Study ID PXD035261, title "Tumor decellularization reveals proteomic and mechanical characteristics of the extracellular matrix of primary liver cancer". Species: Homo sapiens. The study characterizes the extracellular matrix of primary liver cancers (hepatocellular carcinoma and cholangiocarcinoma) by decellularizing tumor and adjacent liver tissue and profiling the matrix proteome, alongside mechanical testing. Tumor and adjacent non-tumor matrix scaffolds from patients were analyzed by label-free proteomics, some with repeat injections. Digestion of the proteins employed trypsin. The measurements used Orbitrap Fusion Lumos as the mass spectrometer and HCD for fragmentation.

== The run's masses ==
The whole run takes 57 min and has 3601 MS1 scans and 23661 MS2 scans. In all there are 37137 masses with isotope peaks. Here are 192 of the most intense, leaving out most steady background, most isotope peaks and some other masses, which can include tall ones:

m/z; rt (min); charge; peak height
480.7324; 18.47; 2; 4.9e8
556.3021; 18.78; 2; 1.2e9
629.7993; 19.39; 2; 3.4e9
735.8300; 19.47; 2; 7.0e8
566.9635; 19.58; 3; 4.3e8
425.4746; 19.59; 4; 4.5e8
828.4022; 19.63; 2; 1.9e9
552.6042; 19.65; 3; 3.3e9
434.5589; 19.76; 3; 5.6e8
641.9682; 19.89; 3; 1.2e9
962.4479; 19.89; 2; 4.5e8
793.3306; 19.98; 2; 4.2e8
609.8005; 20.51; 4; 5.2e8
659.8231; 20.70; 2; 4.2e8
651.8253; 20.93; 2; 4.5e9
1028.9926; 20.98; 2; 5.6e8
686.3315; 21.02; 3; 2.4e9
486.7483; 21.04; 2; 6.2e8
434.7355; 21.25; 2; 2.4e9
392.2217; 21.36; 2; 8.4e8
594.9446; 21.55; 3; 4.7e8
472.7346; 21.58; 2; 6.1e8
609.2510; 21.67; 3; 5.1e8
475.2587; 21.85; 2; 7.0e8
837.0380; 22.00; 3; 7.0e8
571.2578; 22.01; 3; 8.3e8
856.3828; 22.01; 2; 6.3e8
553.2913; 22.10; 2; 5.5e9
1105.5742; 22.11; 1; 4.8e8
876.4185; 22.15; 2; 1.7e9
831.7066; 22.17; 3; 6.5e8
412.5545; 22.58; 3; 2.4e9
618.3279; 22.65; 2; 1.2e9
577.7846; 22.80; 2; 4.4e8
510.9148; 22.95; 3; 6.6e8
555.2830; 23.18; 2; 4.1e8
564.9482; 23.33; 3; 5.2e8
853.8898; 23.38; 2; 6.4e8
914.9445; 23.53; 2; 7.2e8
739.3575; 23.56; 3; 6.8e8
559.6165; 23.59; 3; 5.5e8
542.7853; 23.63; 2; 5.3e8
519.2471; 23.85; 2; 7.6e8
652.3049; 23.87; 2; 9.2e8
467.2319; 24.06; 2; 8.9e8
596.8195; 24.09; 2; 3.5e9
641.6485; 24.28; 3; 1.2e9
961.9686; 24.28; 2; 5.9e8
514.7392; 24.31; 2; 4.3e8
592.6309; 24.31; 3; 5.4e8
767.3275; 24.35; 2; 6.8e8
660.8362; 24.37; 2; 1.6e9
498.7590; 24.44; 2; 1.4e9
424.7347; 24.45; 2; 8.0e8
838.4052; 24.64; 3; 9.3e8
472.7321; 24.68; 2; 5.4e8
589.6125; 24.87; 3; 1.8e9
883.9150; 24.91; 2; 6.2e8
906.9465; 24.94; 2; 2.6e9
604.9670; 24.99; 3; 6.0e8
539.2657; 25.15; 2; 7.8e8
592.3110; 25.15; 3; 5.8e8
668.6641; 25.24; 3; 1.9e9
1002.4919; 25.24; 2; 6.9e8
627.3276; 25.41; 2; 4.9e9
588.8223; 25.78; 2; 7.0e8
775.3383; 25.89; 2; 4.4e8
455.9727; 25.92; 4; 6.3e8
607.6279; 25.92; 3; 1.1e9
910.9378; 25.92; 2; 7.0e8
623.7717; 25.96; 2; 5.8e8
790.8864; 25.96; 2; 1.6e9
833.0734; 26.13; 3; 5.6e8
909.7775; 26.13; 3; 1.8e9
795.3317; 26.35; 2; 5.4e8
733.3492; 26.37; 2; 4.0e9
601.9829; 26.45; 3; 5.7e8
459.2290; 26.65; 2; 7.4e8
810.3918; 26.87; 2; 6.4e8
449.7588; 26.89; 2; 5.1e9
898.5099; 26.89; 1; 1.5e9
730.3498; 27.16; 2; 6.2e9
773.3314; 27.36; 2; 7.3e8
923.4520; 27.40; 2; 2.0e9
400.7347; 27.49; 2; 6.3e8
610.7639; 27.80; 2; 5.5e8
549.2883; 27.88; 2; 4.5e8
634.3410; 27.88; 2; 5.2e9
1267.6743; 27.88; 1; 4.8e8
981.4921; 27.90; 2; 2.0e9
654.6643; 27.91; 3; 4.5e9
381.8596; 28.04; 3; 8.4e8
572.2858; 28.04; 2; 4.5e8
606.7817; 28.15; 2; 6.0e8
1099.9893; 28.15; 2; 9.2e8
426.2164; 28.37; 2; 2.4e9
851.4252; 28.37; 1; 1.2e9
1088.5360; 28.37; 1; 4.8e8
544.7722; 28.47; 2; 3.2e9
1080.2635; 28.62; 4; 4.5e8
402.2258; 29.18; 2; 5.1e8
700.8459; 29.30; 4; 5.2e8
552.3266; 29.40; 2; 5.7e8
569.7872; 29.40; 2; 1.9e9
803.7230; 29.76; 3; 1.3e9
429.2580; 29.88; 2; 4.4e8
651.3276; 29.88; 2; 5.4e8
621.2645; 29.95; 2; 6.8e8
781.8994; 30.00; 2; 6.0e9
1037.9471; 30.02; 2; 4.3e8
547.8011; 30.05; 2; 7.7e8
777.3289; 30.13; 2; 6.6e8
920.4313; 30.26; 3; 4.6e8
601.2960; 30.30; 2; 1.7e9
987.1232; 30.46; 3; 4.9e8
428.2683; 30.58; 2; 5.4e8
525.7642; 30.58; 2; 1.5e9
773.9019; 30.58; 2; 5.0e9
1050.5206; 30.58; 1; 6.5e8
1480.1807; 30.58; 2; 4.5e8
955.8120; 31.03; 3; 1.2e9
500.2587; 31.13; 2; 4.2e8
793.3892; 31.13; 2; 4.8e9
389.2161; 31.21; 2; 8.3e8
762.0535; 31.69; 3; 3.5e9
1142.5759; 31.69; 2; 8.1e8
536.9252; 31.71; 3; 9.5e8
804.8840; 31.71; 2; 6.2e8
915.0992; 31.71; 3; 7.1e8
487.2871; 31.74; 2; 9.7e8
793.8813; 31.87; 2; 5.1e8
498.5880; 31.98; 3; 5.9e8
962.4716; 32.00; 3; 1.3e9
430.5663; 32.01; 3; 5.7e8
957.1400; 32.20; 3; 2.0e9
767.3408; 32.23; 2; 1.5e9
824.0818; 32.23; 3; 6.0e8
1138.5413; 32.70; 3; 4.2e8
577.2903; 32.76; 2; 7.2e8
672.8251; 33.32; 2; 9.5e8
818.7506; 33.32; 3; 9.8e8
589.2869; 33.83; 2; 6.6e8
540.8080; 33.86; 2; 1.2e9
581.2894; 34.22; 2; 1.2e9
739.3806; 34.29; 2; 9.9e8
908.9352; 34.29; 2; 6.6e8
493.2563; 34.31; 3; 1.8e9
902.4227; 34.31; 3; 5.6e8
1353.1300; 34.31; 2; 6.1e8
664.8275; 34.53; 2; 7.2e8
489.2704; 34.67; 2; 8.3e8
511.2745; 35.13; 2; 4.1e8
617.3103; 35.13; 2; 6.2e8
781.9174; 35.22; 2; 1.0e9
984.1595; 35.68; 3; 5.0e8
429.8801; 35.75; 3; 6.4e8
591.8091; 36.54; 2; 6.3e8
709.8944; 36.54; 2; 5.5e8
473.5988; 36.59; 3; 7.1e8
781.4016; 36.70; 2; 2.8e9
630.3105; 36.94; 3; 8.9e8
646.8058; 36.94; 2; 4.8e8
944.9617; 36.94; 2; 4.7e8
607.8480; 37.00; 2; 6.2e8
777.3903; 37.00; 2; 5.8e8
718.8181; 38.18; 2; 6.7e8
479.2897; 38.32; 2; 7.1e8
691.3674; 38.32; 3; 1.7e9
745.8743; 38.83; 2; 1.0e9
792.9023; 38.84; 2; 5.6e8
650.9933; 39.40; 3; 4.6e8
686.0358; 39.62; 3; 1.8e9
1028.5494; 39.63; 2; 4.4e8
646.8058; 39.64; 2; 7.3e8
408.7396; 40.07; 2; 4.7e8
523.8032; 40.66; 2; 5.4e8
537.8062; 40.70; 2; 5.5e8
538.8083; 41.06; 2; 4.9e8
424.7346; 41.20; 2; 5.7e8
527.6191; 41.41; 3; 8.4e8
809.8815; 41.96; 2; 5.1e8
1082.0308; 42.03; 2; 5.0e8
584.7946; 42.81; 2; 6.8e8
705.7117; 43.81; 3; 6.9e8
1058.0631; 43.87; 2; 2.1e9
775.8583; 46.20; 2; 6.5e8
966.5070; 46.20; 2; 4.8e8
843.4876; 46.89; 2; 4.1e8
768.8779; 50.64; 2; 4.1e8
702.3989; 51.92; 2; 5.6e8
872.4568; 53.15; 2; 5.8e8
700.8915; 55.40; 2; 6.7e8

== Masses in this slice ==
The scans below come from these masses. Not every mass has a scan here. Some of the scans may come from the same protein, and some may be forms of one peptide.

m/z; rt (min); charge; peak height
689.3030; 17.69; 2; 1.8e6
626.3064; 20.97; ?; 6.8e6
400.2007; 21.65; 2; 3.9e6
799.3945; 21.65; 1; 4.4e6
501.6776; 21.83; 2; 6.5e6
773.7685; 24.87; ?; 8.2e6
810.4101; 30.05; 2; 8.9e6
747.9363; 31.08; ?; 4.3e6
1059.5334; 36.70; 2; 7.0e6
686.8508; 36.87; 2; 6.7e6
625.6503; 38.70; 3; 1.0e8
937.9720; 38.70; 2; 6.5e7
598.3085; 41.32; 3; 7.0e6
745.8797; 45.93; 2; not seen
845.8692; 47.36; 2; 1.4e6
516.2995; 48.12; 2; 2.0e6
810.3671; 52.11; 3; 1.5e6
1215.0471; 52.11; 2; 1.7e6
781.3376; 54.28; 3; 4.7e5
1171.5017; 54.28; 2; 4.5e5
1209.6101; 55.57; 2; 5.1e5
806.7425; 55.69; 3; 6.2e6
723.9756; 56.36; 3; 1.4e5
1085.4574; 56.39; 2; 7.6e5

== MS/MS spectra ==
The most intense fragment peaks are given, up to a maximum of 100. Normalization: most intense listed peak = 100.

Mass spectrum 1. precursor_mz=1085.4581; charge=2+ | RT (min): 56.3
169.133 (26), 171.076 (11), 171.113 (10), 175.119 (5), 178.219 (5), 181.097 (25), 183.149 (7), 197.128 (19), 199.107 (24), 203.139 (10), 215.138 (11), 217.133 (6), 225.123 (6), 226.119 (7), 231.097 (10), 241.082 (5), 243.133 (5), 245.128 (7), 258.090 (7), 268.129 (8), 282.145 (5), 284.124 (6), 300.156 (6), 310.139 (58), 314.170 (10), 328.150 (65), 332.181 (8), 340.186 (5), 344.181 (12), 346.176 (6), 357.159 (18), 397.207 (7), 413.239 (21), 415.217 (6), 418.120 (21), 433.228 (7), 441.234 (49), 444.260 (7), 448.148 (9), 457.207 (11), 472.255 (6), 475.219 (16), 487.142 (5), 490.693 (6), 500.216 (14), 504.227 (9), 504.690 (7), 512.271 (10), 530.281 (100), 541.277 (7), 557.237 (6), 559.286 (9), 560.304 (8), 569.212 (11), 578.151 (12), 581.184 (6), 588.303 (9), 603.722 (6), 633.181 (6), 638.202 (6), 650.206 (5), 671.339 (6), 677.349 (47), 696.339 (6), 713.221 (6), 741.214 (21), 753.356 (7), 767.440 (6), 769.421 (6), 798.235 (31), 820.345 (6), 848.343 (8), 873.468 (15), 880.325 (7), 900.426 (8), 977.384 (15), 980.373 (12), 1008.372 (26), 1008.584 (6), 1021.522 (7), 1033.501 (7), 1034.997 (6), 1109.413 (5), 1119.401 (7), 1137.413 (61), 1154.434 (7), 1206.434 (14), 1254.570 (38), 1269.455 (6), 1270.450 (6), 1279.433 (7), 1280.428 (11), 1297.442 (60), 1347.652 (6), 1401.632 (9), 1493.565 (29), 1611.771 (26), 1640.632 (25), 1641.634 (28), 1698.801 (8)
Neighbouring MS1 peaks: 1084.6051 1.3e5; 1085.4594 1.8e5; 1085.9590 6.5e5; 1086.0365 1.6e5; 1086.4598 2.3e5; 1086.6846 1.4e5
Candidate peptides: {"C(+57.02)PC(+57.02)C(+57.02)YGPLEC(+57.02)PVFPTELA": "confident"}
Protein: Collagen alpha-3(VI) chain (COL6A3, P12111)
Peak identities: 203.139 y2, 258.090 b2, 310.139 internal PTE-18, 314.170 y3-18, 328.150 internal PTE, 332.181 y3, 340.186 internal PLE, 344.181 internal TEL, 346.176 internal FPT, 357.159 internal C(+57.02)PV, 397.207 internal GPLE, 415.217 y4-18, 418.120 b3, 433.228 y4, 441.234 internal PTEL, 475.219 internal FPTE, 500.216 internal PLEC(+57.02), 504.227 internal C(+57.02)PVF, 512.271 y5-18, 530.281 y5, 578.151 b4, 581.184 internal PC(+57.02)C(+57.02)Y, 638.202 internal PC(+57.02)C(+57.02)YG, 671.339 internal PVFPTE, 677.349 y6, 696.339 internal PLEC(+57.02)PV, 713.221 a5, 741.214 b5, 798.235 b6, 873.468 y8, 980.373 a8, 1008.372 b8, 1033.501 y9, 1109.413 a9, 1119.401 b9-18, 1137.413 b9, 1269.455 a10, 1270.450 a10 iso1, 1279.433 b10-18, 1280.428 b10-18 iso1, 1297.442 b10, 1493.565 b12, 1640.632 b13, 1641.634 b13 iso1

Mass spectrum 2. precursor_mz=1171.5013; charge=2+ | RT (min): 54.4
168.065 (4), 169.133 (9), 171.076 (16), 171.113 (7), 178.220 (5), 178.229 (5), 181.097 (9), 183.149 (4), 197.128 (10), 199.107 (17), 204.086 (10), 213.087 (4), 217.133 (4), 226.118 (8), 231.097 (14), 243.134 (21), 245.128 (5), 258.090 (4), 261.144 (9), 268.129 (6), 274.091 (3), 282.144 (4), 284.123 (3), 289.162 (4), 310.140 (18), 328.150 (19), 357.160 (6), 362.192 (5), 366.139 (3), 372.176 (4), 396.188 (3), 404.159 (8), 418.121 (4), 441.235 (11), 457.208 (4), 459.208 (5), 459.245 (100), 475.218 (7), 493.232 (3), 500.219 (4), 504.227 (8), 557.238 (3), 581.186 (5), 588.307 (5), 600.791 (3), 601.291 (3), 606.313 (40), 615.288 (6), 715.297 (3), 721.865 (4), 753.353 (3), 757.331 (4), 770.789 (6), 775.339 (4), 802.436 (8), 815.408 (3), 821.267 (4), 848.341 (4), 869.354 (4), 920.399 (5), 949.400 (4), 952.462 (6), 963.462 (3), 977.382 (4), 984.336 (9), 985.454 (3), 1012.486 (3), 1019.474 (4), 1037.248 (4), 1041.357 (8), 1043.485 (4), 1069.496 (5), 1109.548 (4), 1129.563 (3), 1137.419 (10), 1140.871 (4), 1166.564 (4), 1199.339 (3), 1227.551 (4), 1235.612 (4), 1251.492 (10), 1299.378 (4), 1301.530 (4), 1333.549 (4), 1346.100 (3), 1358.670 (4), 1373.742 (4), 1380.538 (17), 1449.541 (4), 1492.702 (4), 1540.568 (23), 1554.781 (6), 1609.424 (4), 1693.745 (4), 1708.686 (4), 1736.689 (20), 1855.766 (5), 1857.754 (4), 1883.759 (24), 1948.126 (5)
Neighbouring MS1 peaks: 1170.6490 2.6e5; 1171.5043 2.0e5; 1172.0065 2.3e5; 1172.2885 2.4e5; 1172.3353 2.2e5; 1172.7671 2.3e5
Candidate peptides: {"DKC(+57.02)PC(+57.02)C(+57.02)YGPLEC(+57.02)PVFPTEL": "confident"}
Protein: Collagen alpha-3(VI) chain (COL6A3, P12111)
Peak identities: 169.133 internal PV-28, 171.113 internal PT-28, 181.097 internal PT-18, 197.128 internal PV, 199.107 internal PT, 213.087 internal TE-18, 217.133 internal FP-28, 226.118 b2-18, 231.097 internal TE, 243.134 y2-18, 245.128 internal FP, 258.090 internal C(+57.02)P, 261.144 y2, 310.140 internal PTE-18, 328.150 internal PTE, 357.160 internal C(+57.02)PV, 362.192 y3, 404.159 b3, 418.121 internal C(+57.02)PC(+57.02), 441.235 y4-18, 459.245 y4, 475.218 internal FPTE, 500.219 internal PLEC(+57.02), 504.227 internal C(+57.02)PVF, 581.186 internal PC(+57.02)C(+57.02)Y, 588.307 y5-18, 606.313 y5, 770.789 b12^2, 802.436 y7, 821.267 b6, 984.336 b7, 1041.357 b8, 1251.492 b10, 1358.670 y12, 1380.538 b11, 1540.568 b12, 1708.686 a14, 1736.689 b14, 1855.766 a15, 1883.759 b15

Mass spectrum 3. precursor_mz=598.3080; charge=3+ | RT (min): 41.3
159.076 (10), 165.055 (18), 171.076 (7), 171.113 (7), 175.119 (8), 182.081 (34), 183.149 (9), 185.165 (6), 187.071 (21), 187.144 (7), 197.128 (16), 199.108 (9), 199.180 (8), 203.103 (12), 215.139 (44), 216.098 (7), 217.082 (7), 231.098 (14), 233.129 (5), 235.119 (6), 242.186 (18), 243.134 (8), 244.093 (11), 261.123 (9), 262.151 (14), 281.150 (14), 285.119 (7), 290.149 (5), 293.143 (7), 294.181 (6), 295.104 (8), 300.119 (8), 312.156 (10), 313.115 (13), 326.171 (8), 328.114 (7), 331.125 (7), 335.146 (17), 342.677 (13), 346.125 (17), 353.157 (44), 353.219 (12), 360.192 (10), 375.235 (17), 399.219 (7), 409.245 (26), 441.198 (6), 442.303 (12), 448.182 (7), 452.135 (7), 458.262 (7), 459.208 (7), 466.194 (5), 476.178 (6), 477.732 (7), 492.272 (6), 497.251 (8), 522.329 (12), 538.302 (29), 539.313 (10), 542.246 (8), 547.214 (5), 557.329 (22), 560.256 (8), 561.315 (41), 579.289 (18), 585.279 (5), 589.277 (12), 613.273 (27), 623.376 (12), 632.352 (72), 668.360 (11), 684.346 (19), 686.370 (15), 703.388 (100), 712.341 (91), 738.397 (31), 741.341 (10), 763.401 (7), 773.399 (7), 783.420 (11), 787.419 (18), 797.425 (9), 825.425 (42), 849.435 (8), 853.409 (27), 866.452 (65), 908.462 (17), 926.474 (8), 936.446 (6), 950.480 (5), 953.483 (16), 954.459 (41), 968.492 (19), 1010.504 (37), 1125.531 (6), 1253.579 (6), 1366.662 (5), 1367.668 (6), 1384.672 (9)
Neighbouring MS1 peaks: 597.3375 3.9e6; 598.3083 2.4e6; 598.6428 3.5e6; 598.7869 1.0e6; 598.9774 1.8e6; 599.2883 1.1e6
Candidate peptides: {"SQHPYVLTEDTLKVY": "confident"}
Protein: Collagen alpha-3(VI) chain (COL6A3, P12111)
Peak identities: 182.081 y1, 216.098 b2, 281.150 y2, 328.114 internal TED-18, 335.146 b3-18, 346.125 internal TED, 353.157 b3, 360.192 internal PYV, 409.245 y3, 442.303 internal TLKV, 458.262 internal DTLK, 459.208 internal LTED, 497.251 internal HPYV, 522.329 y4, 585.279 a5, 613.273 b5, 623.376 y5, 684.346 a6, 712.341 b6, 738.397 y6, 797.425 a7, 825.425 b7, 849.435 y7-18, 908.462 b8-18, 926.474 b8, 950.480 y8-18, 968.492 y8, 1253.579 b11-18, 1366.662 b12-18, 1367.668 b12-18 iso1, 1384.672 b12

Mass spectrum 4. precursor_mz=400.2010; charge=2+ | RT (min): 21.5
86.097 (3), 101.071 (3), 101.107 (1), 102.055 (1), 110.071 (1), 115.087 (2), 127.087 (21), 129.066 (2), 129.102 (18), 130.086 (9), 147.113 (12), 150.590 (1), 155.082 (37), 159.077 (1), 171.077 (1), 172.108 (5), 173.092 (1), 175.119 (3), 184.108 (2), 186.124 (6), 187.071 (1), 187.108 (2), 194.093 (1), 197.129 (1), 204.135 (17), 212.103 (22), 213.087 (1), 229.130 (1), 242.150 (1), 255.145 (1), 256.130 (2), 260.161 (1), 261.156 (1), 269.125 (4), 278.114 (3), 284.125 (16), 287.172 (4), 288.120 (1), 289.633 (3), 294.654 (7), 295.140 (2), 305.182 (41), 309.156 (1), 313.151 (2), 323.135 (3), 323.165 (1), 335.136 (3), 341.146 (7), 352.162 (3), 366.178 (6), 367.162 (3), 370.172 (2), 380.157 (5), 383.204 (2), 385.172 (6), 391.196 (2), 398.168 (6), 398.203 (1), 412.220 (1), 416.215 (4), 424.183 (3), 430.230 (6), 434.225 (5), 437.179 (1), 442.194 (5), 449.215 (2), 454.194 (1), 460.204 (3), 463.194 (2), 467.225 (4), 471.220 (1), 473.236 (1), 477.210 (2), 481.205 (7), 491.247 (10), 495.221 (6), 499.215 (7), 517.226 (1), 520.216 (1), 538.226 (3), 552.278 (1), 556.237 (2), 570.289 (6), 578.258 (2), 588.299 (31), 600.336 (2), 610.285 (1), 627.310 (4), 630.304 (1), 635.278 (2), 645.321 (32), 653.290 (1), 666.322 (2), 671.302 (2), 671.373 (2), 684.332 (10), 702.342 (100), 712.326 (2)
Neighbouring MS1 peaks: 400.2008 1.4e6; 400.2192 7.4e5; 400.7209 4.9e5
Candidate peptides: {"PGGPGETGK": "confident"}
Protein: Collagen alpha-3(VI) chain (COL6A3, P12111)
Peak identities: 101.107 immonium K, 102.055 immonium E, 127.087 a2, 129.102 y1-18, 130.086 y1-17, 147.113 y1, 155.082 b2, 159.077 internal TG, 184.108 a3, 186.124 y2-18, 187.071 internal GE, 187.108 y2-17, 194.093 b3-18, 204.135 y2, 212.103 b3, 269.125 internal GGPG, 284.125 internal PGE, 287.172 y3-18, 288.120 internal GET, 294.654 y6^2, 305.182 y3, 309.156 b4, 323.165 y7^2, 341.146 internal GPGE, 366.178 b5, 385.172 internal PGET, 391.196 precursor-18^2, 416.215 y4-18, 434.225 y4, 442.194 internal PGETG, 467.225 a6, 473.236 y5-18, 477.210 b6-18, 491.247 y5, 495.221 b6, 570.289 y6-18, 578.258 b7-18, 588.299 y6, 627.310 y7-18, 635.278 b8-18, 645.321 y7, 653.290 b8, 684.332 y8-18, 702.342 y8

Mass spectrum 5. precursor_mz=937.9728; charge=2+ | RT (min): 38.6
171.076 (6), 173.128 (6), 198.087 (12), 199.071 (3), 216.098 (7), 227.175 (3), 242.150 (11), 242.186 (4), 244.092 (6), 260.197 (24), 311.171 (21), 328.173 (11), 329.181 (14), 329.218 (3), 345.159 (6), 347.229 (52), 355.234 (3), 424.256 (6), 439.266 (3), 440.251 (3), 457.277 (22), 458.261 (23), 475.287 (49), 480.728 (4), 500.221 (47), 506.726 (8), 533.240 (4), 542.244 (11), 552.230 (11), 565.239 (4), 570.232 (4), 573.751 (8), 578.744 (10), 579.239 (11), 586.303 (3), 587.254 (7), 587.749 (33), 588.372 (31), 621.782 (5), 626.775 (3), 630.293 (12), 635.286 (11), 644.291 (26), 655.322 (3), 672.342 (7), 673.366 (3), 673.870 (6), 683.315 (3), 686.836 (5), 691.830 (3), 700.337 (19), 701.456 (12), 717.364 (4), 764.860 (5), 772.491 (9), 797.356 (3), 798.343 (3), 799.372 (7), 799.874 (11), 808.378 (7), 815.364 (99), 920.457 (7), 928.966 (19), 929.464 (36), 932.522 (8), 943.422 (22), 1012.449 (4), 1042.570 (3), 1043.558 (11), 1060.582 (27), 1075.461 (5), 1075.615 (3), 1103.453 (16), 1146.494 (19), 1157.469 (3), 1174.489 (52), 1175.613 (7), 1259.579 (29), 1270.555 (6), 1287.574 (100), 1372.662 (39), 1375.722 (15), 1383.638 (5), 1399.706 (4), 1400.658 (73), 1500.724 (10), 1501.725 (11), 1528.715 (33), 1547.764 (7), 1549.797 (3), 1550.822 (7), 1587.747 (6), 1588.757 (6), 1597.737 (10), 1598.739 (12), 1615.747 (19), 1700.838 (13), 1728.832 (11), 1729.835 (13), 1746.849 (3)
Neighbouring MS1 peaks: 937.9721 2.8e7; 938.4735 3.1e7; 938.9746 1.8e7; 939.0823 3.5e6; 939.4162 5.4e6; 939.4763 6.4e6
Candidate peptides: {"GNRGDSIDQC(+57.02)ALIQSIK": "confident"}
Protein: Collagen alpha-3(VI) chain (COL6A3, P12111)
Peak identities: 198.087 internal QS-18, 216.098 internal QS, 227.175 internal LI, 242.150 internal IQ, 242.186 y2-18, 244.092 internal DQ, 260.197 y2, 311.171 internal IQS-18, 328.173 b3, 329.181 internal IQS, 329.218 y3-18, 345.159 internal C(+57.02)AL, 347.229 y3, 355.234 internal LIQ, 457.277 y4-18, 458.261 y4-17, 475.287 y4, 500.221 b5, 552.230 b10^2, 570.232 b6-17, 578.744 b11-18^2, 579.239 b11-17^2, 587.254 b6, 587.749 b11^2, 588.372 y5, 635.286 b12-18^2, 644.291 b12^2, 672.342 a7, 683.315 b7-17, 691.830 b13-18^2, 700.337 b7, 701.456 y6, 764.860 b14^2, 772.491 y7, 797.356 b8-18, 798.343 b8-17, 799.372 b15-18^2, 799.874 b15-18^2 iso1, 808.378 b15^2, 815.364 b8, 928.966 precursor-18^2, 929.464 precursor-17^2, 932.522 y8, 943.422 b9, 1042.570 y9-18, 1043.558 y9-17, 1060.582 y9, 1075.461 a10, 1103.453 b10, 1146.494 a11, 1157.469 b11-17, 1174.489 b11, 1175.613 y10, 1259.579 a12, 1270.555 b12-17, 1287.574 b12, 1372.662 a13, 1375.722 y12, 1383.638 b13-17, 1400.658 b13, 1500.724 a14, 1501.725 a14 iso1, 1528.715 b14, 1547.764 y14, 1587.747 a15, 1588.757 a15 iso1, 1597.737 b15-18, 1598.739 b15-18 iso1, 1615.747 b15, 1700.838 a16, 1728.832 b16, 1729.835 b16 iso1

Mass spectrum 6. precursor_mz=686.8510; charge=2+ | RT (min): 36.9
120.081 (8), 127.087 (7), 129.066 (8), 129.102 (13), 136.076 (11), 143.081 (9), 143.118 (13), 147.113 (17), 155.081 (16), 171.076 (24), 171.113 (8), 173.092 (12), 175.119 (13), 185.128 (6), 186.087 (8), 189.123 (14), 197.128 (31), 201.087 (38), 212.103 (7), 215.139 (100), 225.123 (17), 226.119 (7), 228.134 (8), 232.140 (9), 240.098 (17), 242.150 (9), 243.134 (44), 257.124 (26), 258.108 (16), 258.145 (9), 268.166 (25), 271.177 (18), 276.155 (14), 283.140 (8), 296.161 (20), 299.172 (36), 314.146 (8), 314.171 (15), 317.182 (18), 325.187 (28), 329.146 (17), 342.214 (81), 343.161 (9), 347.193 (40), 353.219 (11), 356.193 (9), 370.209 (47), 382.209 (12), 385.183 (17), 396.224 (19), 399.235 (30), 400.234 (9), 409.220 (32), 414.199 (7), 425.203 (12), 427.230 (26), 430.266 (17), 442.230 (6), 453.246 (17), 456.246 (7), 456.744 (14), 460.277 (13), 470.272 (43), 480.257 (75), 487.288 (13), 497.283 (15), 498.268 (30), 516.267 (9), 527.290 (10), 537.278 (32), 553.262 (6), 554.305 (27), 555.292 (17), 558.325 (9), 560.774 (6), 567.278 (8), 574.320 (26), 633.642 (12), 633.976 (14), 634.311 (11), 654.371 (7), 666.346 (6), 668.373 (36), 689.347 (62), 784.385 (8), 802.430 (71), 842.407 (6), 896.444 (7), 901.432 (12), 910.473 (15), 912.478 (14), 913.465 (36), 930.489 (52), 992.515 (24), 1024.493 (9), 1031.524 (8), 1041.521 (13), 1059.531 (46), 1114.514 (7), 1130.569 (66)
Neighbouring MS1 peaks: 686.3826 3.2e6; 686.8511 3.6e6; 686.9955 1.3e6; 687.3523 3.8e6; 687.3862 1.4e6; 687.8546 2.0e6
Candidate peptides: {"ELAEQLDNIAEK": "confident"}
Protein: Collagen alpha-3(VI) chain (COL6A3, P12111)
Peak identities: 129.102 y1-18, 147.113 y1, 215.139 a2, 225.123 b2-18, 243.134 b2, 258.145 y2-18, 276.155 y2, 296.161 b3-18, 299.172 internal NIA, 314.171 b3, 329.146 internal AEQ, 343.161 internal LDN, 347.193 y3, 414.199 internal DNIA, 425.203 b4-18, 442.230 internal LAEQ, 456.246 internal LDNI, 456.744 y8-18^2, 460.277 y4, 553.262 b5-18, 574.320 y5, 666.346 b6-18, 689.347 y6, 802.430 y7, 912.478 y8-18, 913.465 y8-17, 930.489 y8, 1041.521 y9-18, 1059.531 y9, 1130.569 y10

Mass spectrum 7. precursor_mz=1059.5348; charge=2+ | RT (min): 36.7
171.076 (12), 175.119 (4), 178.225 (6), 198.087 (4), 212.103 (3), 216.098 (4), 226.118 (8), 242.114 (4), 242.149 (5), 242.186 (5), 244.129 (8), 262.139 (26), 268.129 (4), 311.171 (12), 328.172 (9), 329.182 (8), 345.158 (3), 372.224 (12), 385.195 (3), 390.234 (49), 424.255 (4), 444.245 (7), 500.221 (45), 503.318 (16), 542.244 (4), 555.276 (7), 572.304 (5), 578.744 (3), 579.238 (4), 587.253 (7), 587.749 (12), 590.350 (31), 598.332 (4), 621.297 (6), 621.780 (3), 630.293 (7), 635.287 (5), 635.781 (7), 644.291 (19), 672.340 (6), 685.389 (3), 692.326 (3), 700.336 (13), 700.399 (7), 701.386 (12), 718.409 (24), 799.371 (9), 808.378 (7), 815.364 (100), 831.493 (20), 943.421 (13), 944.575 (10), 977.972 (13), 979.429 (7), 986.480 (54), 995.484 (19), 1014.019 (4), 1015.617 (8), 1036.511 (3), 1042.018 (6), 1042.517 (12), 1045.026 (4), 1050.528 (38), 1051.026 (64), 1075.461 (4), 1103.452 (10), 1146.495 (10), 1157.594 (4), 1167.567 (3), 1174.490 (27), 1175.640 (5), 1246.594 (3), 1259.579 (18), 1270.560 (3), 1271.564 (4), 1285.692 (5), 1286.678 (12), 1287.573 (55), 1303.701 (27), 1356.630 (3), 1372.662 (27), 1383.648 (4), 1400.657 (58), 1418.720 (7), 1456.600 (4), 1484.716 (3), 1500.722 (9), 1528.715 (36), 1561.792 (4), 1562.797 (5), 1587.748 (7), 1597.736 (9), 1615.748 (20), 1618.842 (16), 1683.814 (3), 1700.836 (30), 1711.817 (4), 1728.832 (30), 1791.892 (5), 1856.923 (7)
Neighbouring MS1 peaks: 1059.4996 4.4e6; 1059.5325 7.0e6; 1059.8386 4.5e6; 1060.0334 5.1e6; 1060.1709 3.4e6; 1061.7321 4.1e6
Against scan 5, the neutral mass is about 243.12 Da heavier. Shared peaks include that scan's b11^2, b12, b12^2, b13, b14, b15, b15^2 and b16. Shifted by that mass: scan 5's y2 to 503.318 (y4 here), y3 to 590.350 (y5 here), y4 to 718.409 (y6 here), y5 to 831.493 (y7 here), y6 to 944.575 (y8 here).
Candidate peptides: {"GNRGDSIDQC(+57.02)ALIQSIKDK": "confident"}
Protein: Collagen alpha-3(VI) chain (COL6A3, P12111)
Peak identities: 198.087 internal QS-18, 216.098 internal QS, 242.149 internal IQ, 242.186 internal IK, 244.129 y2-18, 262.139 y2, 311.171 internal IQS-18, 328.172 b3, 329.182 internal IQS, 345.158 internal C(+57.02)AL, 372.224 y3-18, 385.195 b4, 390.234 y3, 444.245 internal SIKD, 500.221 b5, 503.318 y4, 578.744 b11-18^2, 579.238 b11-17^2, 587.253 b6, 587.749 b11^2, 590.350 y5, 635.287 b12-18^2, 635.781 b12-17^2, 644.291 b12^2, 672.340 a7, 700.336 b7, 700.399 y6-18, 701.386 y6-17, 718.409 y6, 799.371 b15-18^2, 808.378 b15^2, 815.364 b8, 831.493 y7, 943.421 b9, 944.575 y8, 977.972 b18-17^2, 986.480 b18^2, 1015.617 y9, 1050.528 precursor-18^2, 1051.026 precursor-17^2, 1075.461 a10, 1103.452 b10, 1146.495 a11, 1174.490 b11, 1175.640 y10, 1259.579 a12, 1285.692 y11-18, 1286.678 y11-17, 1287.573 b12, 1303.701 y11, 1372.662 a13, 1400.657 b13, 1418.720 y12, 1500.722 a14, 1528.715 b14, 1587.748 a15, 1597.736 b15-18, 1615.748 b15, 1618.842 y14, 1700.836 a16, 1711.817 b16-17, 1728.832 b16, 1856.923 b17

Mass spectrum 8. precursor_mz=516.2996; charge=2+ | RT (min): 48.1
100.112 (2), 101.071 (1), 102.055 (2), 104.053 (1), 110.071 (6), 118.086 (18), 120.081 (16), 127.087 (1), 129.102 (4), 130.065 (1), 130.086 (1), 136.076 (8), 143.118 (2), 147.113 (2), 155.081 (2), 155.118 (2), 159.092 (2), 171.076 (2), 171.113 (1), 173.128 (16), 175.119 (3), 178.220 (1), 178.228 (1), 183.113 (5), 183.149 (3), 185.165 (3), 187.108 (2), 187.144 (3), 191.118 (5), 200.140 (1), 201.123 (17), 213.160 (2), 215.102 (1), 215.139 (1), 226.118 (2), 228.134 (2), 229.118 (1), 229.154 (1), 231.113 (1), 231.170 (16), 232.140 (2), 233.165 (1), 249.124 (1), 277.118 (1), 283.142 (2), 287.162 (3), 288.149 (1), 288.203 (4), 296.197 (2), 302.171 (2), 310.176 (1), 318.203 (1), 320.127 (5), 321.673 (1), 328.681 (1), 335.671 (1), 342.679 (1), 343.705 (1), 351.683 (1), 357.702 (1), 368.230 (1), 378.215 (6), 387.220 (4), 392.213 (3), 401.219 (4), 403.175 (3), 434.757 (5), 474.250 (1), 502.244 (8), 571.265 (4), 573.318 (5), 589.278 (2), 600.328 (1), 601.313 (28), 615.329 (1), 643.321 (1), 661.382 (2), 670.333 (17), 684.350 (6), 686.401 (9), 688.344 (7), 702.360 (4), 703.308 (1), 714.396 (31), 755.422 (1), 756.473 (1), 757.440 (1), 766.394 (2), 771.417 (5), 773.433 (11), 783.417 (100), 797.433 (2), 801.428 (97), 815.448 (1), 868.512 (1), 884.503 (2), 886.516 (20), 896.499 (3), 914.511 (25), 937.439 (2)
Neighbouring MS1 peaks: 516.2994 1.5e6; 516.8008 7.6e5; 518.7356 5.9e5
Candidate peptides: {"MRDVVLSIV": "confident"}
Protein: Collagen alpha-3(VI) chain (COL6A3, P12111)
Peak identities: 104.053 immonium M, 118.086 y1, 173.128 internal LS-28, 183.113 internal LS-18, 187.108 internal DV-28, 201.123 internal LS, 213.160 y2-18, 215.102 internal DV, 231.170 y2, 288.149 b2, 318.203 y3, 357.702 b6^2, 392.213 b7-18^2, 401.219 b7^2, 403.175 b3, 474.250 a4, 502.244 b4, 573.318 a5, 601.313 b5, 686.401 a6, 714.396 b6, 773.433 a7, 783.417 b7-18, 801.428 b7, 886.516 a8, 896.499 b8-18, 914.511 b8

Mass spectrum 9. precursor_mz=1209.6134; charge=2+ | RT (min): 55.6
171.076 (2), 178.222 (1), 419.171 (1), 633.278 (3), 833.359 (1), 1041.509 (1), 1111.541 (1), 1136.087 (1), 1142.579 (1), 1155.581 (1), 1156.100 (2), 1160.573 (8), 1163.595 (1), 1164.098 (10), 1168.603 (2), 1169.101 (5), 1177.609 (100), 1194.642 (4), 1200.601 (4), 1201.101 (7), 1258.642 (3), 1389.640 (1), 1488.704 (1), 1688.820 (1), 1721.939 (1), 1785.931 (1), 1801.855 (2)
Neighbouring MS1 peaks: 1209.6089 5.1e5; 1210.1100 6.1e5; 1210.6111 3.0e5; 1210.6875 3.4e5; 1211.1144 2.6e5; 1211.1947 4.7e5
Candidate peptides: {"M(+15.99)RDVVLSIVNDLTIAESNC(+57.02)PR": "probable"}
Protein: Collagen alpha-3(VI) chain (COL6A3, P12111)
Peak identities: 419.171 b3, 633.278 y5, 833.359 y7, 1136.087 y20^2, 1160.573 y10, 1177.609 precursor-64^2, 1194.642 b11-64, 1200.601 precursor-18^2, 1201.101 precursor-17^2, 1258.642 b11, 1389.640 y12, 1488.704 y13, 1688.820 y15, 1721.939 b16-64, 1785.931 b16

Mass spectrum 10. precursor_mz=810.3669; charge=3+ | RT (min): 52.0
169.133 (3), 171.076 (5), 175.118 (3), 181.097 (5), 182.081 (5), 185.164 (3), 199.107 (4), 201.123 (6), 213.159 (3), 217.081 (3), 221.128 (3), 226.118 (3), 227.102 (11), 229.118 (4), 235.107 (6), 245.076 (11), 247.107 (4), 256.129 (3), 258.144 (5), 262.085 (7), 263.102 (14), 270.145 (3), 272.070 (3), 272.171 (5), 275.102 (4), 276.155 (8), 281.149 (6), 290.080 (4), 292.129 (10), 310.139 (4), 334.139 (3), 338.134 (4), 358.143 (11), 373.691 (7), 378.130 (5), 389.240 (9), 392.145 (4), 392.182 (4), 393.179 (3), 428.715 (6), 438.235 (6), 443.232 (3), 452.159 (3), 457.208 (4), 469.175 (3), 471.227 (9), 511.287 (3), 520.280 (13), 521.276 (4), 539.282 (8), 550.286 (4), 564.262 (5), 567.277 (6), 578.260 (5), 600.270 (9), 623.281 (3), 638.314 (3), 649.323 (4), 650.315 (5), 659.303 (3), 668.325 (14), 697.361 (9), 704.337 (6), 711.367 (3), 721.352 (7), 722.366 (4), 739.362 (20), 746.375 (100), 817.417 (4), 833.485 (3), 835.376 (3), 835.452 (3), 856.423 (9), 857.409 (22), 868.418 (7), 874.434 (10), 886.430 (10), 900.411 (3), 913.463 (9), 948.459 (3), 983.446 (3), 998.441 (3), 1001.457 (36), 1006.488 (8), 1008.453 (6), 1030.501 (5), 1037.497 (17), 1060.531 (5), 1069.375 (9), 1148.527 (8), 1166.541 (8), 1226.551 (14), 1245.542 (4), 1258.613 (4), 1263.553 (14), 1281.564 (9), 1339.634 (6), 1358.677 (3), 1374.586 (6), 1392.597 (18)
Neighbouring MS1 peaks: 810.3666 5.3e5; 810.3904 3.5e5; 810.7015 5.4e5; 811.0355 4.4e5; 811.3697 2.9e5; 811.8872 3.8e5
Candidate peptides: {"TPSGPVEAFDFDEYQPEMLEK": "confident"}
Protein: Collagen alpha-3(VI) chain (COL6A3, P12111)
Peak identities: 181.097 b2-18, 199.107 b2, 201.123 internal VE-28, 217.081 internal DE-28, 226.118 internal QP, 227.102 internal PE, 229.118 internal VE, 235.107 internal FD-28, 245.076 internal DE, 258.144 a3, 263.102 internal FD, 276.155 y2, 292.129 internal YQ, 334.139 internal AFD, 358.143 internal PEM, 373.691 y6^2, 378.130 internal DFD, 389.240 y3, 392.145 internal FDE, 428.715 y7-18^2, 438.235 internal PSGPV, 471.227 internal PEML, 511.287 a6, 520.280 y4, 521.276 b6-18, 539.282 b6, 567.277 internal PSGPVE, 600.270 internal PEMLE, 649.323 y5, 650.315 b7-18, 659.303 internal PVEAFD, 668.325 b7, 711.367 a8, 721.352 b8-18, 739.362 b8, 746.375 y6, 856.423 y7-18, 857.409 y7-17, 868.418 b9-18, 874.434 y7, 886.430 b9, 983.446 b10-18, 1001.457 b10, 1037.497 y8, 1148.527 b11, 1166.541 y9, 1245.542 b12-18, 1263.553 b12, 1281.564 y10, 1374.586 b13-18, 1392.597 b13

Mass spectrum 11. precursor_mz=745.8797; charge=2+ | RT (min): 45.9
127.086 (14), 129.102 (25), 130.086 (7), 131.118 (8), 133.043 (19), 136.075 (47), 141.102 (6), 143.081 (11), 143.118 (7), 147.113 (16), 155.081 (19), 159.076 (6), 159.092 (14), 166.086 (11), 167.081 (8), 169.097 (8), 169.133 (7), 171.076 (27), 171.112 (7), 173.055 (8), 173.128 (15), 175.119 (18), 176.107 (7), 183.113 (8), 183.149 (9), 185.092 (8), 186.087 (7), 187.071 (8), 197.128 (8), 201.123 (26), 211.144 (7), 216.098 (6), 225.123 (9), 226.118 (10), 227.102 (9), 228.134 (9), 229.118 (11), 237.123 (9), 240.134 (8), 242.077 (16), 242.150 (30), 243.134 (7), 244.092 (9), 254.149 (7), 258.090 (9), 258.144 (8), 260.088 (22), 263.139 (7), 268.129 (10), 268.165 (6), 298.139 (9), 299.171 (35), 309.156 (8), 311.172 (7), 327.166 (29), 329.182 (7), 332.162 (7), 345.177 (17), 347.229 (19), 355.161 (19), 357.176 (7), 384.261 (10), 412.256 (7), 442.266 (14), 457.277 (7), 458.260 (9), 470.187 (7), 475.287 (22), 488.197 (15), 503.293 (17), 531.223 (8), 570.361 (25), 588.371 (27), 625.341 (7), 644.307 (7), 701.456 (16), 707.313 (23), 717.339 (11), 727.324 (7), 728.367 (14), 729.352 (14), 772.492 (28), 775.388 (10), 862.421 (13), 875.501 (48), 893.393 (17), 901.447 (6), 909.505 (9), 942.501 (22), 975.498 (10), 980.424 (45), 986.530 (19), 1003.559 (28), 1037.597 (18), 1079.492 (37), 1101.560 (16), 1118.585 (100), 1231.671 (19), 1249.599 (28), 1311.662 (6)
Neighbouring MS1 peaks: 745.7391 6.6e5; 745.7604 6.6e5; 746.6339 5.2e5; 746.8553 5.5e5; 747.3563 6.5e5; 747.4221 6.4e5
Relative to scan 5, this peptide measures about 384.19 Da lighter. Shared peaks include scan 5's y3, y4, y5, y6 and y7.
Candidate peptides: {"GDSIDQCALIQSIK": "confident"}
Protein: Collagen alpha-3(VI) chain (COL6A3, P12111)
Peak identities: 129.102 y1-18, 130.086 y1-17, 147.113 y1, 173.055 b2, 242.077 b3-18, 260.088 b3, 311.172 internal IQS-18, 329.182 internal IQS, 347.229 y3, 355.161 b4-18, 357.176 internal IDQ, 442.266 internal LIQS, 457.277 y4-18, 458.260 y4-17, 470.187 b5-18, 475.287 y4, 488.197 b5, 570.361 y5-18, 588.371 y5, 701.456 y6, 772.492 y7, 875.501 y8, 986.530 y9-17, 1003.559 y9, 1101.560 y10-17, 1118.585 y10, 1231.671 y11

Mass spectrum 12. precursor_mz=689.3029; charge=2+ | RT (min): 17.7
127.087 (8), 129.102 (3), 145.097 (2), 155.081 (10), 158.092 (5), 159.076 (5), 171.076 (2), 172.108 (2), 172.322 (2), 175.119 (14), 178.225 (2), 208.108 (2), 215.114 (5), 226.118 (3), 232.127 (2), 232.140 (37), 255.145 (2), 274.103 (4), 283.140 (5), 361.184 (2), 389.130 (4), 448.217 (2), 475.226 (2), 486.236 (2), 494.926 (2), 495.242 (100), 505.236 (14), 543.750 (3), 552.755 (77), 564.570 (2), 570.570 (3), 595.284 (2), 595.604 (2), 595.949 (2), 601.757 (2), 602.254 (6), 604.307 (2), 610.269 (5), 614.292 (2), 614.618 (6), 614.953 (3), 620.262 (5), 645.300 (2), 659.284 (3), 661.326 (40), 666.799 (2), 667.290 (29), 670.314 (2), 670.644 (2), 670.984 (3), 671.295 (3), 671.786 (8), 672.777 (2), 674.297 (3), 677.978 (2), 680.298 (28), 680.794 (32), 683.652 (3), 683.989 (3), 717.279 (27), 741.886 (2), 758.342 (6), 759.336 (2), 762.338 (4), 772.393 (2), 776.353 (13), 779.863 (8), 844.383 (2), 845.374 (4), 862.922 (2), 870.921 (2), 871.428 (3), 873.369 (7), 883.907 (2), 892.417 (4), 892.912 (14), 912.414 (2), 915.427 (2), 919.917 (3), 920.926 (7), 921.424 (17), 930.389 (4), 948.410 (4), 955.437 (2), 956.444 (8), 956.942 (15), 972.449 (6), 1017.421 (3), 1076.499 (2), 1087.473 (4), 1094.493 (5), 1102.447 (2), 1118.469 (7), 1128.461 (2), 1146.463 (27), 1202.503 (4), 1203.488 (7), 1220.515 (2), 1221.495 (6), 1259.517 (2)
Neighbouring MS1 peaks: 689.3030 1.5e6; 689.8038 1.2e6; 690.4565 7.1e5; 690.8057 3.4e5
Candidate peptides: {"TGDDGRDGVGSEGR": "confident"}
Protein: Collagen alpha-3(VI) chain (COL6A3, P12111)
Peak identities: 158.092 y1-17, 159.076 b2, 175.119 y1, 215.114 y2-17, 232.140 y2, 274.103 b3, 361.184 y3, 389.130 b4, 448.217 y4, 486.236 y10-18^2, 495.242 y10^2, 505.236 y5, 543.750 y11-18^2, 552.755 y11^2, 601.757 y12-17^2, 602.254 b6, 604.307 y6, 610.269 y12^2, 661.326 y7, 680.298 precursor-18^2, 680.794 precursor-17^2, 717.279 b7, 758.342 y8-18, 776.353 y8, 845.374 a9, 873.369 b9, 915.427 y9-17, 930.389 b10, 972.449 y10-17, 1017.421 b11, 1087.473 y11-17, 1118.469 a12, 1128.461 b12-18, 1146.463 b12, 1202.503 y12-17, 1203.488 b13, 1259.517 y13-17

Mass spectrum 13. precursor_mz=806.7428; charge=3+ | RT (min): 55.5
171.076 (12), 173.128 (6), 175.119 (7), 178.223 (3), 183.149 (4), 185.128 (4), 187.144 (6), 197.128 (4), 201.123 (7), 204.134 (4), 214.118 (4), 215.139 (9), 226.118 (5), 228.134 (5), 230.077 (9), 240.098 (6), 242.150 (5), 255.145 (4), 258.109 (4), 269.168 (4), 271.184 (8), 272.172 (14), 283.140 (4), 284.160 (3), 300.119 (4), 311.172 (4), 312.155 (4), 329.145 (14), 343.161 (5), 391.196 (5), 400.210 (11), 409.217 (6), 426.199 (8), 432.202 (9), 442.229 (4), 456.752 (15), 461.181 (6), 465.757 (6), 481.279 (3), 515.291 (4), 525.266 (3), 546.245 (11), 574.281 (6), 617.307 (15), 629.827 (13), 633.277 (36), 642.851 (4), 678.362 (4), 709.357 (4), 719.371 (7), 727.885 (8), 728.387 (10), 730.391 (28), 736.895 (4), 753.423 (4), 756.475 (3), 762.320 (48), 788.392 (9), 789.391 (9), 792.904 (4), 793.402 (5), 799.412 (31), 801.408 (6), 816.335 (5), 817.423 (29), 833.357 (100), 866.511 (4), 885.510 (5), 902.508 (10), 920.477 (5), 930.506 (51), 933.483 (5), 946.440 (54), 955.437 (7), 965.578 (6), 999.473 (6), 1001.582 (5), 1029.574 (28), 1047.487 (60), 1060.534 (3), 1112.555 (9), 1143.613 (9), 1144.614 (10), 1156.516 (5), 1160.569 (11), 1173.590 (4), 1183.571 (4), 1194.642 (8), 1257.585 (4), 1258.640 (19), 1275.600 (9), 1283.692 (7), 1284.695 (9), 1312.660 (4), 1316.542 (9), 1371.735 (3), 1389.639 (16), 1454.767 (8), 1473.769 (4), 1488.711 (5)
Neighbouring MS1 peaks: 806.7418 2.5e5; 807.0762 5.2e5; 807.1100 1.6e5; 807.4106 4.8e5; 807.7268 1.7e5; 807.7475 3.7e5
Same neutral mass as scan 9, in a different charge state and at about the same time. Recurring here: scan 9's b11, y5, y7, y10, y12 and y13.
Candidate peptides: {"M(+15.99)RDVVLSIVNDLTIAESNC(+57.02)PR": "confident"}
Protein: Collagen alpha-3(VI) chain (COL6A3, P12111)
Peak identities: 173.128 internal LS-28, 175.119 y1, 185.128 internal IA, 187.144 internal LT-28, 197.128 internal LT-18, 201.123 internal LS, 214.118 internal VN, 215.139 internal LT, 230.077 internal ND, 255.145 y2-17, 272.172 y2, 329.145 internal VND, 343.161 internal NDL, 400.210 b7-18^2, 409.217 b7^2, 432.202 y3, 442.229 internal IVND, 456.752 b8-18^2, 465.757 b8^2, 515.291 b9^2, 546.245 y4, 617.307 b5, 629.827 b11^2, 633.277 y5, 727.885 b13-18^2, 728.387 b13-18^2 iso1, 730.391 b6, 736.895 b13^2, 753.423 b7-64, 762.320 y6, 799.412 b7-18, 801.408 y14^2, 816.335 y7-17, 817.423 b7, 833.357 y7, 866.511 b8-64, 902.508 a8, 930.506 b8, 946.440 y8, 965.578 b9-64, 1001.582 a9, 1029.574 b9, 1047.487 y9, 1143.613 b10, 1144.614 b10 iso1, 1160.569 y10, 1194.642 b11-64, 1257.585 y11-18, 1258.640 b11, 1275.600 y11, 1371.735 b12, 1389.639 y12, 1454.767 b13-18, 1488.711 y13

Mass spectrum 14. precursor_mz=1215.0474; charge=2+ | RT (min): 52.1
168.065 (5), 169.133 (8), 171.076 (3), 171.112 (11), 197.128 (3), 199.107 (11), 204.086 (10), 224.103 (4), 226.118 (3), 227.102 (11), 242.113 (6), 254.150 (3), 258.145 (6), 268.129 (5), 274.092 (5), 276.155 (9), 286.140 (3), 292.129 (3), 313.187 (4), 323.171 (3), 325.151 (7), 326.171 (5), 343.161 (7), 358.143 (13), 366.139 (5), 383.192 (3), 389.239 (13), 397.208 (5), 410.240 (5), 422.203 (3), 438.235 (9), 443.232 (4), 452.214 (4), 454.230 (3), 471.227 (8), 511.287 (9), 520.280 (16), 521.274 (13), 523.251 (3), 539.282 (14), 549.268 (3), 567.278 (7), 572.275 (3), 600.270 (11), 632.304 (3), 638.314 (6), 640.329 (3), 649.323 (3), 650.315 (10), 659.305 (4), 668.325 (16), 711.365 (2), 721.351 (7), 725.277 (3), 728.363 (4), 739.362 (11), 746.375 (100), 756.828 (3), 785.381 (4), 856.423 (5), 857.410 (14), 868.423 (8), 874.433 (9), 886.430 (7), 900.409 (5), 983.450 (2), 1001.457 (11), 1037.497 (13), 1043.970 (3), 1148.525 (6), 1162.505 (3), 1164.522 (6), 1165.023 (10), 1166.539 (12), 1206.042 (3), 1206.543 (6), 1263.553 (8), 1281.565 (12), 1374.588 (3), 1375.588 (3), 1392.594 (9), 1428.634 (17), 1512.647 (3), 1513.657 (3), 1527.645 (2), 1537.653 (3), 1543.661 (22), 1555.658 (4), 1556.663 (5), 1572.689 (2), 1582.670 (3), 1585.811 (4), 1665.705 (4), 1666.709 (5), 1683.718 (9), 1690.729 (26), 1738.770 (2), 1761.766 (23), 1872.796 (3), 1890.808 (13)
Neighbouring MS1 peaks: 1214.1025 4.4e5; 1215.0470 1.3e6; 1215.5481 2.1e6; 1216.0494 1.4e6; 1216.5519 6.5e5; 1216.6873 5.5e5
Same neutral mass as scan 10, in a different charge state and at about the same time. Shared peaks include that scan's y3, y4, y5, y6, y7, y8, y9 and y10.
Candidate peptides: {"TPSGPVEAFDFDEYQPEMLEK": "confident"}
Protein: Collagen alpha-3(VI) chain (COL6A3, P12111)
Peak identities: 169.133 internal PV-28, 171.112 a2, 197.128 internal PV, 199.107 b2, 224.103 internal PSG-18, 226.118 internal QP, 227.102 internal PE, 242.113 internal PSG, 254.150 internal GPV, 258.145 a3, 268.129 b3-18, 276.155 y2, 286.140 b3, 292.129 internal YQ, 325.151 b4-18, 326.171 internal PVE, 343.161 b4, 358.143 internal PEM, 383.192 internal GPVE, 389.239 y3, 397.208 internal PVEA, 422.203 b5-18, 438.235 internal PSGPV, 471.227 internal PEML, 511.287 a6, 520.280 y4, 521.274 b6-18, 539.282 b6, 567.278 internal PSGPVE, 600.270 internal PEMLE, 640.329 a7, 649.323 y5, 650.315 b7-18, 659.305 internal PVEAFD, 668.325 b7, 711.365 a8, 721.351 b8-18, 728.363 y6-18, 739.362 b8, 746.375 y6, 856.423 y7-18, 857.410 y7-17, 868.423 b9-18, 874.433 y7, 886.430 b9, 983.450 b10-18, 1001.457 b10, 1037.497 y8, 1043.970 y17^2, 1148.525 b11, 1164.522 y20^2, 1165.023 y20^2 iso1, 1166.539 y9, 1206.042 precursor-18^2, 1206.543 precursor-17^2, 1263.553 b12, 1281.565 y10, 1374.588 b13-18, 1375.588 b13-18 iso1, 1392.594 b13, 1428.634 y11, 1537.653 b14-18, 1543.661 y12, 1555.658 b14, 1556.663 b14 iso1, 1665.705 b15-18, 1666.709 b15-18 iso1, 1683.718 b15, 1690.729 y13, 1761.766 y14, 1872.796 y15-18, 1890.808 y15

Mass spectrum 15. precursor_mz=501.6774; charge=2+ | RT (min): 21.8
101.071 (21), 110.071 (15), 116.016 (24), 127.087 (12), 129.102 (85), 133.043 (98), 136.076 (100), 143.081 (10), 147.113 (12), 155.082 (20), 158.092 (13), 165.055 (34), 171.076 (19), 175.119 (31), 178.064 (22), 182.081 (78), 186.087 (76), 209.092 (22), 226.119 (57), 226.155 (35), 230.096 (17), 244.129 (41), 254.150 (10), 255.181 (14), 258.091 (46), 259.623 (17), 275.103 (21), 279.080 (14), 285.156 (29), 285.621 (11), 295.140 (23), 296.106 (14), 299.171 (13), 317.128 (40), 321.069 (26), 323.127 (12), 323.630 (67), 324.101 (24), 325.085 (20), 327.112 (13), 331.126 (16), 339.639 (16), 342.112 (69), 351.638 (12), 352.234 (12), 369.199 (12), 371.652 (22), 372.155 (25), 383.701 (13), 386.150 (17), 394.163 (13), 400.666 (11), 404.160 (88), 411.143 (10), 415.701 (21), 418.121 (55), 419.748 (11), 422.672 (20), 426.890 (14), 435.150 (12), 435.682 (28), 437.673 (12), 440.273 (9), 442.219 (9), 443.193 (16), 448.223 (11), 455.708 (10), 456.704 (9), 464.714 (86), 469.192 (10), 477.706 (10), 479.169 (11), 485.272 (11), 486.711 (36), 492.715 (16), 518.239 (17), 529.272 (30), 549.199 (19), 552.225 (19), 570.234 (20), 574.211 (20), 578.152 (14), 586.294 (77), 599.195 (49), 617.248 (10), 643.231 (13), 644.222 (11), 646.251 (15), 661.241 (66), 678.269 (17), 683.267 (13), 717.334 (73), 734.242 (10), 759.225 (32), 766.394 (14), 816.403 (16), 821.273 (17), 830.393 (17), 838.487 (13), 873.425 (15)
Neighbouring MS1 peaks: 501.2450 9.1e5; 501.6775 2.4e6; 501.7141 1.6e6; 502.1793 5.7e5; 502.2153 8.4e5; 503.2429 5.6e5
Candidate peptides: {"DKC(+57.02)PC(+57.02)C(+57.02)Y": "possible"}
Protein: Collagen alpha-3(VI) chain (COL6A3, P12111), if the peptide is right
Peak identities: 133.043 immonium C(cam), 136.076 immonium Y, 182.081 y1, 226.119 b2-18, 244.129 b2, 324.101 y2-18, 331.126 b5^2, 342.112 y2, 386.150 b3-18, 404.160 b3, 411.143 b6^2, 418.121 internal C(+57.02)PC(+57.02), 578.152 internal C(+57.02)PC(+57.02)C(+57.02), 599.195 y4, 643.231 b5-18, 644.222 b5-17, 661.241 b5, 759.225 y5, 821.273 b6

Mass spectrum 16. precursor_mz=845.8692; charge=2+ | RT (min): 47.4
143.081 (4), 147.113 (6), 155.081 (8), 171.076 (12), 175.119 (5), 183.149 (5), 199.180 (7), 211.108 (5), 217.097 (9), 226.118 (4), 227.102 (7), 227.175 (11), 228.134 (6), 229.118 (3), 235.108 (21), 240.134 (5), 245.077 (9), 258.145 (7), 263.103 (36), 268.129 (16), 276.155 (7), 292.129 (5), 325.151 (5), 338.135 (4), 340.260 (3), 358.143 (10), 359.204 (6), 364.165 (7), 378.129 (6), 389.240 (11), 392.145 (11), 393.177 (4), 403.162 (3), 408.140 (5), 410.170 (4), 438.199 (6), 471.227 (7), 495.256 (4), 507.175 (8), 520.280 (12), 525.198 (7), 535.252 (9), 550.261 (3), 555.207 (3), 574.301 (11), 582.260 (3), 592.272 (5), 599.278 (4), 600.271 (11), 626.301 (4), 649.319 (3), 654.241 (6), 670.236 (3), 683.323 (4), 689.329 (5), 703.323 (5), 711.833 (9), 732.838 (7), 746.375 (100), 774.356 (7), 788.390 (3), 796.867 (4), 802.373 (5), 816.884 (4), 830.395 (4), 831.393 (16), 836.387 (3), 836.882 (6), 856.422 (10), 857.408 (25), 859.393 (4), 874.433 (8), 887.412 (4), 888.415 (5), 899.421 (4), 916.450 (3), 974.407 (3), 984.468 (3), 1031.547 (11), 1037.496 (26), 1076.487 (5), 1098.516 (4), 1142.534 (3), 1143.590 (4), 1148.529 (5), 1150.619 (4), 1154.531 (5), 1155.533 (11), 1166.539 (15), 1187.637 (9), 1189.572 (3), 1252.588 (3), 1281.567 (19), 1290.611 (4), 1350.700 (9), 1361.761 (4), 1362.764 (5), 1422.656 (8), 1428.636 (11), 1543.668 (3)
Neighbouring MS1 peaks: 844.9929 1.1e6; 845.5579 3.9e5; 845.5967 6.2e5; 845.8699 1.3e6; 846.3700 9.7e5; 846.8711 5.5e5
Against scan 10, this peptide measures about 738.36 Da lighter. Recurring here: scan 10's y3, y4, y5, y6, y7, y8, y9 and y10. Moved by the same mass: scan 10's b10 to 263.103 (b2 here), b11 to 410.170 (b3 here), b12 to 525.198 (b4 here), b13 to 654.241 (b5 here).
Candidate peptides: {"FDFDEYQPEMLEK": "confident"}
Protein: Collagen alpha-3(VI) chain (COL6A3, P12111)
Peak identities: 147.113 y1, 226.118 internal QP, 227.102 internal PE, 235.108 a2, 245.077 internal DE, 258.145 y2-18, 263.103 b2, 276.155 y2, 292.129 internal YQ, 358.143 internal PEM, 378.129 internal DFD, 389.240 y3, 392.145 internal FDE, 408.140 internal DEY, 410.170 b3, 471.227 internal PEML, 507.175 internal DFDE, 520.280 y4, 525.198 b4, 555.207 internal FDEY, 600.271 internal PEMLE, 649.319 y5, 654.241 b5, 746.375 y6, 856.422 y7-18, 857.408 y7-17, 874.433 y7, 1037.496 y8, 1148.529 y9-18, 1166.539 y9, 1281.567 y10, 1428.636 y11, 1543.668 y12

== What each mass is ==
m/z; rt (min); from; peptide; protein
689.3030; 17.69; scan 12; TGDDGRDGVGSEGR; COL6A3
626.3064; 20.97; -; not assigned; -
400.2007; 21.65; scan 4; PGGPGETGK; COL6A3
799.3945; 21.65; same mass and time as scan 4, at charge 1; PGGPGETGK; COL6A3
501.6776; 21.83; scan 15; DKC(+57.02)PC(+57.02)C(+57.02)Y (uncertain); COL6A3, if the peptide is right
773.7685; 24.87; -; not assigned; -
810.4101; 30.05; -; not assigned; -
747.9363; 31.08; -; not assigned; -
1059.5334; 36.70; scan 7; GNRGDSIDQC(+57.02)ALIQSIKDK; COL6A3
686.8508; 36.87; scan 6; ELAEQLDNIAEK; COL6A3
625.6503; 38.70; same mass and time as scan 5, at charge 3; GNRGDSIDQC(+57.02)ALIQSIK; COL6A3
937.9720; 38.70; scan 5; GNRGDSIDQC(+57.02)ALIQSIK; COL6A3
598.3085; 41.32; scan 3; SQHPYVLTEDTLKVY; COL6A3
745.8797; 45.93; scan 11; GDSIDQCALIQSIK; COL6A3
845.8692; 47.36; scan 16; FDFDEYQPEMLEK; COL6A3
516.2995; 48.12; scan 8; MRDVVLSIV; COL6A3
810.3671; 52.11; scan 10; TPSGPVEAFDFDEYQPEMLEK; COL6A3
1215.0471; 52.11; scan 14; TPSGPVEAFDFDEYQPEMLEK; COL6A3
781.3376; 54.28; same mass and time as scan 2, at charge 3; DKC(+57.02)PC(+57.02)C(+57.02)YGPLEC(+57.02)PVFPTEL; COL6A3
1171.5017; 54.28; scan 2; DKC(+57.02)PC(+57.02)C(+57.02)YGPLEC(+57.02)PVFPTEL; COL6A3
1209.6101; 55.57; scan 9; M(+15.99)RDVVLSIVNDLTIAESNC(+57.02)PR; COL6A3
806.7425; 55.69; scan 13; M(+15.99)RDVVLSIVNDLTIAESNC(+57.02)PR; COL6A3
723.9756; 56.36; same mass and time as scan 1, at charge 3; C(+57.02)PC(+57.02)C(+57.02)YGPLEC(+57.02)PVFPTELA; COL6A3
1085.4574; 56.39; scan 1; C(+57.02)PC(+57.02)C(+57.02)YGPLEC(+57.02)PVFPTELA; COL6A3

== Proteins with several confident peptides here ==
- Scans 1, 2, 3, 4, 5, 6, 7, 8, 9, 10, 11, 12, 13, 14 and 16: 13 peptides of Collagen alpha-3(VI) chain (COL6A3, P12111). These scans cover residues 1893-1913, 1919-1933, 2016-2027, 2188-2196, 2293-2306, 2368-2404 and 2421-2441 of its 3177 residues. Scan 15 may belong here too.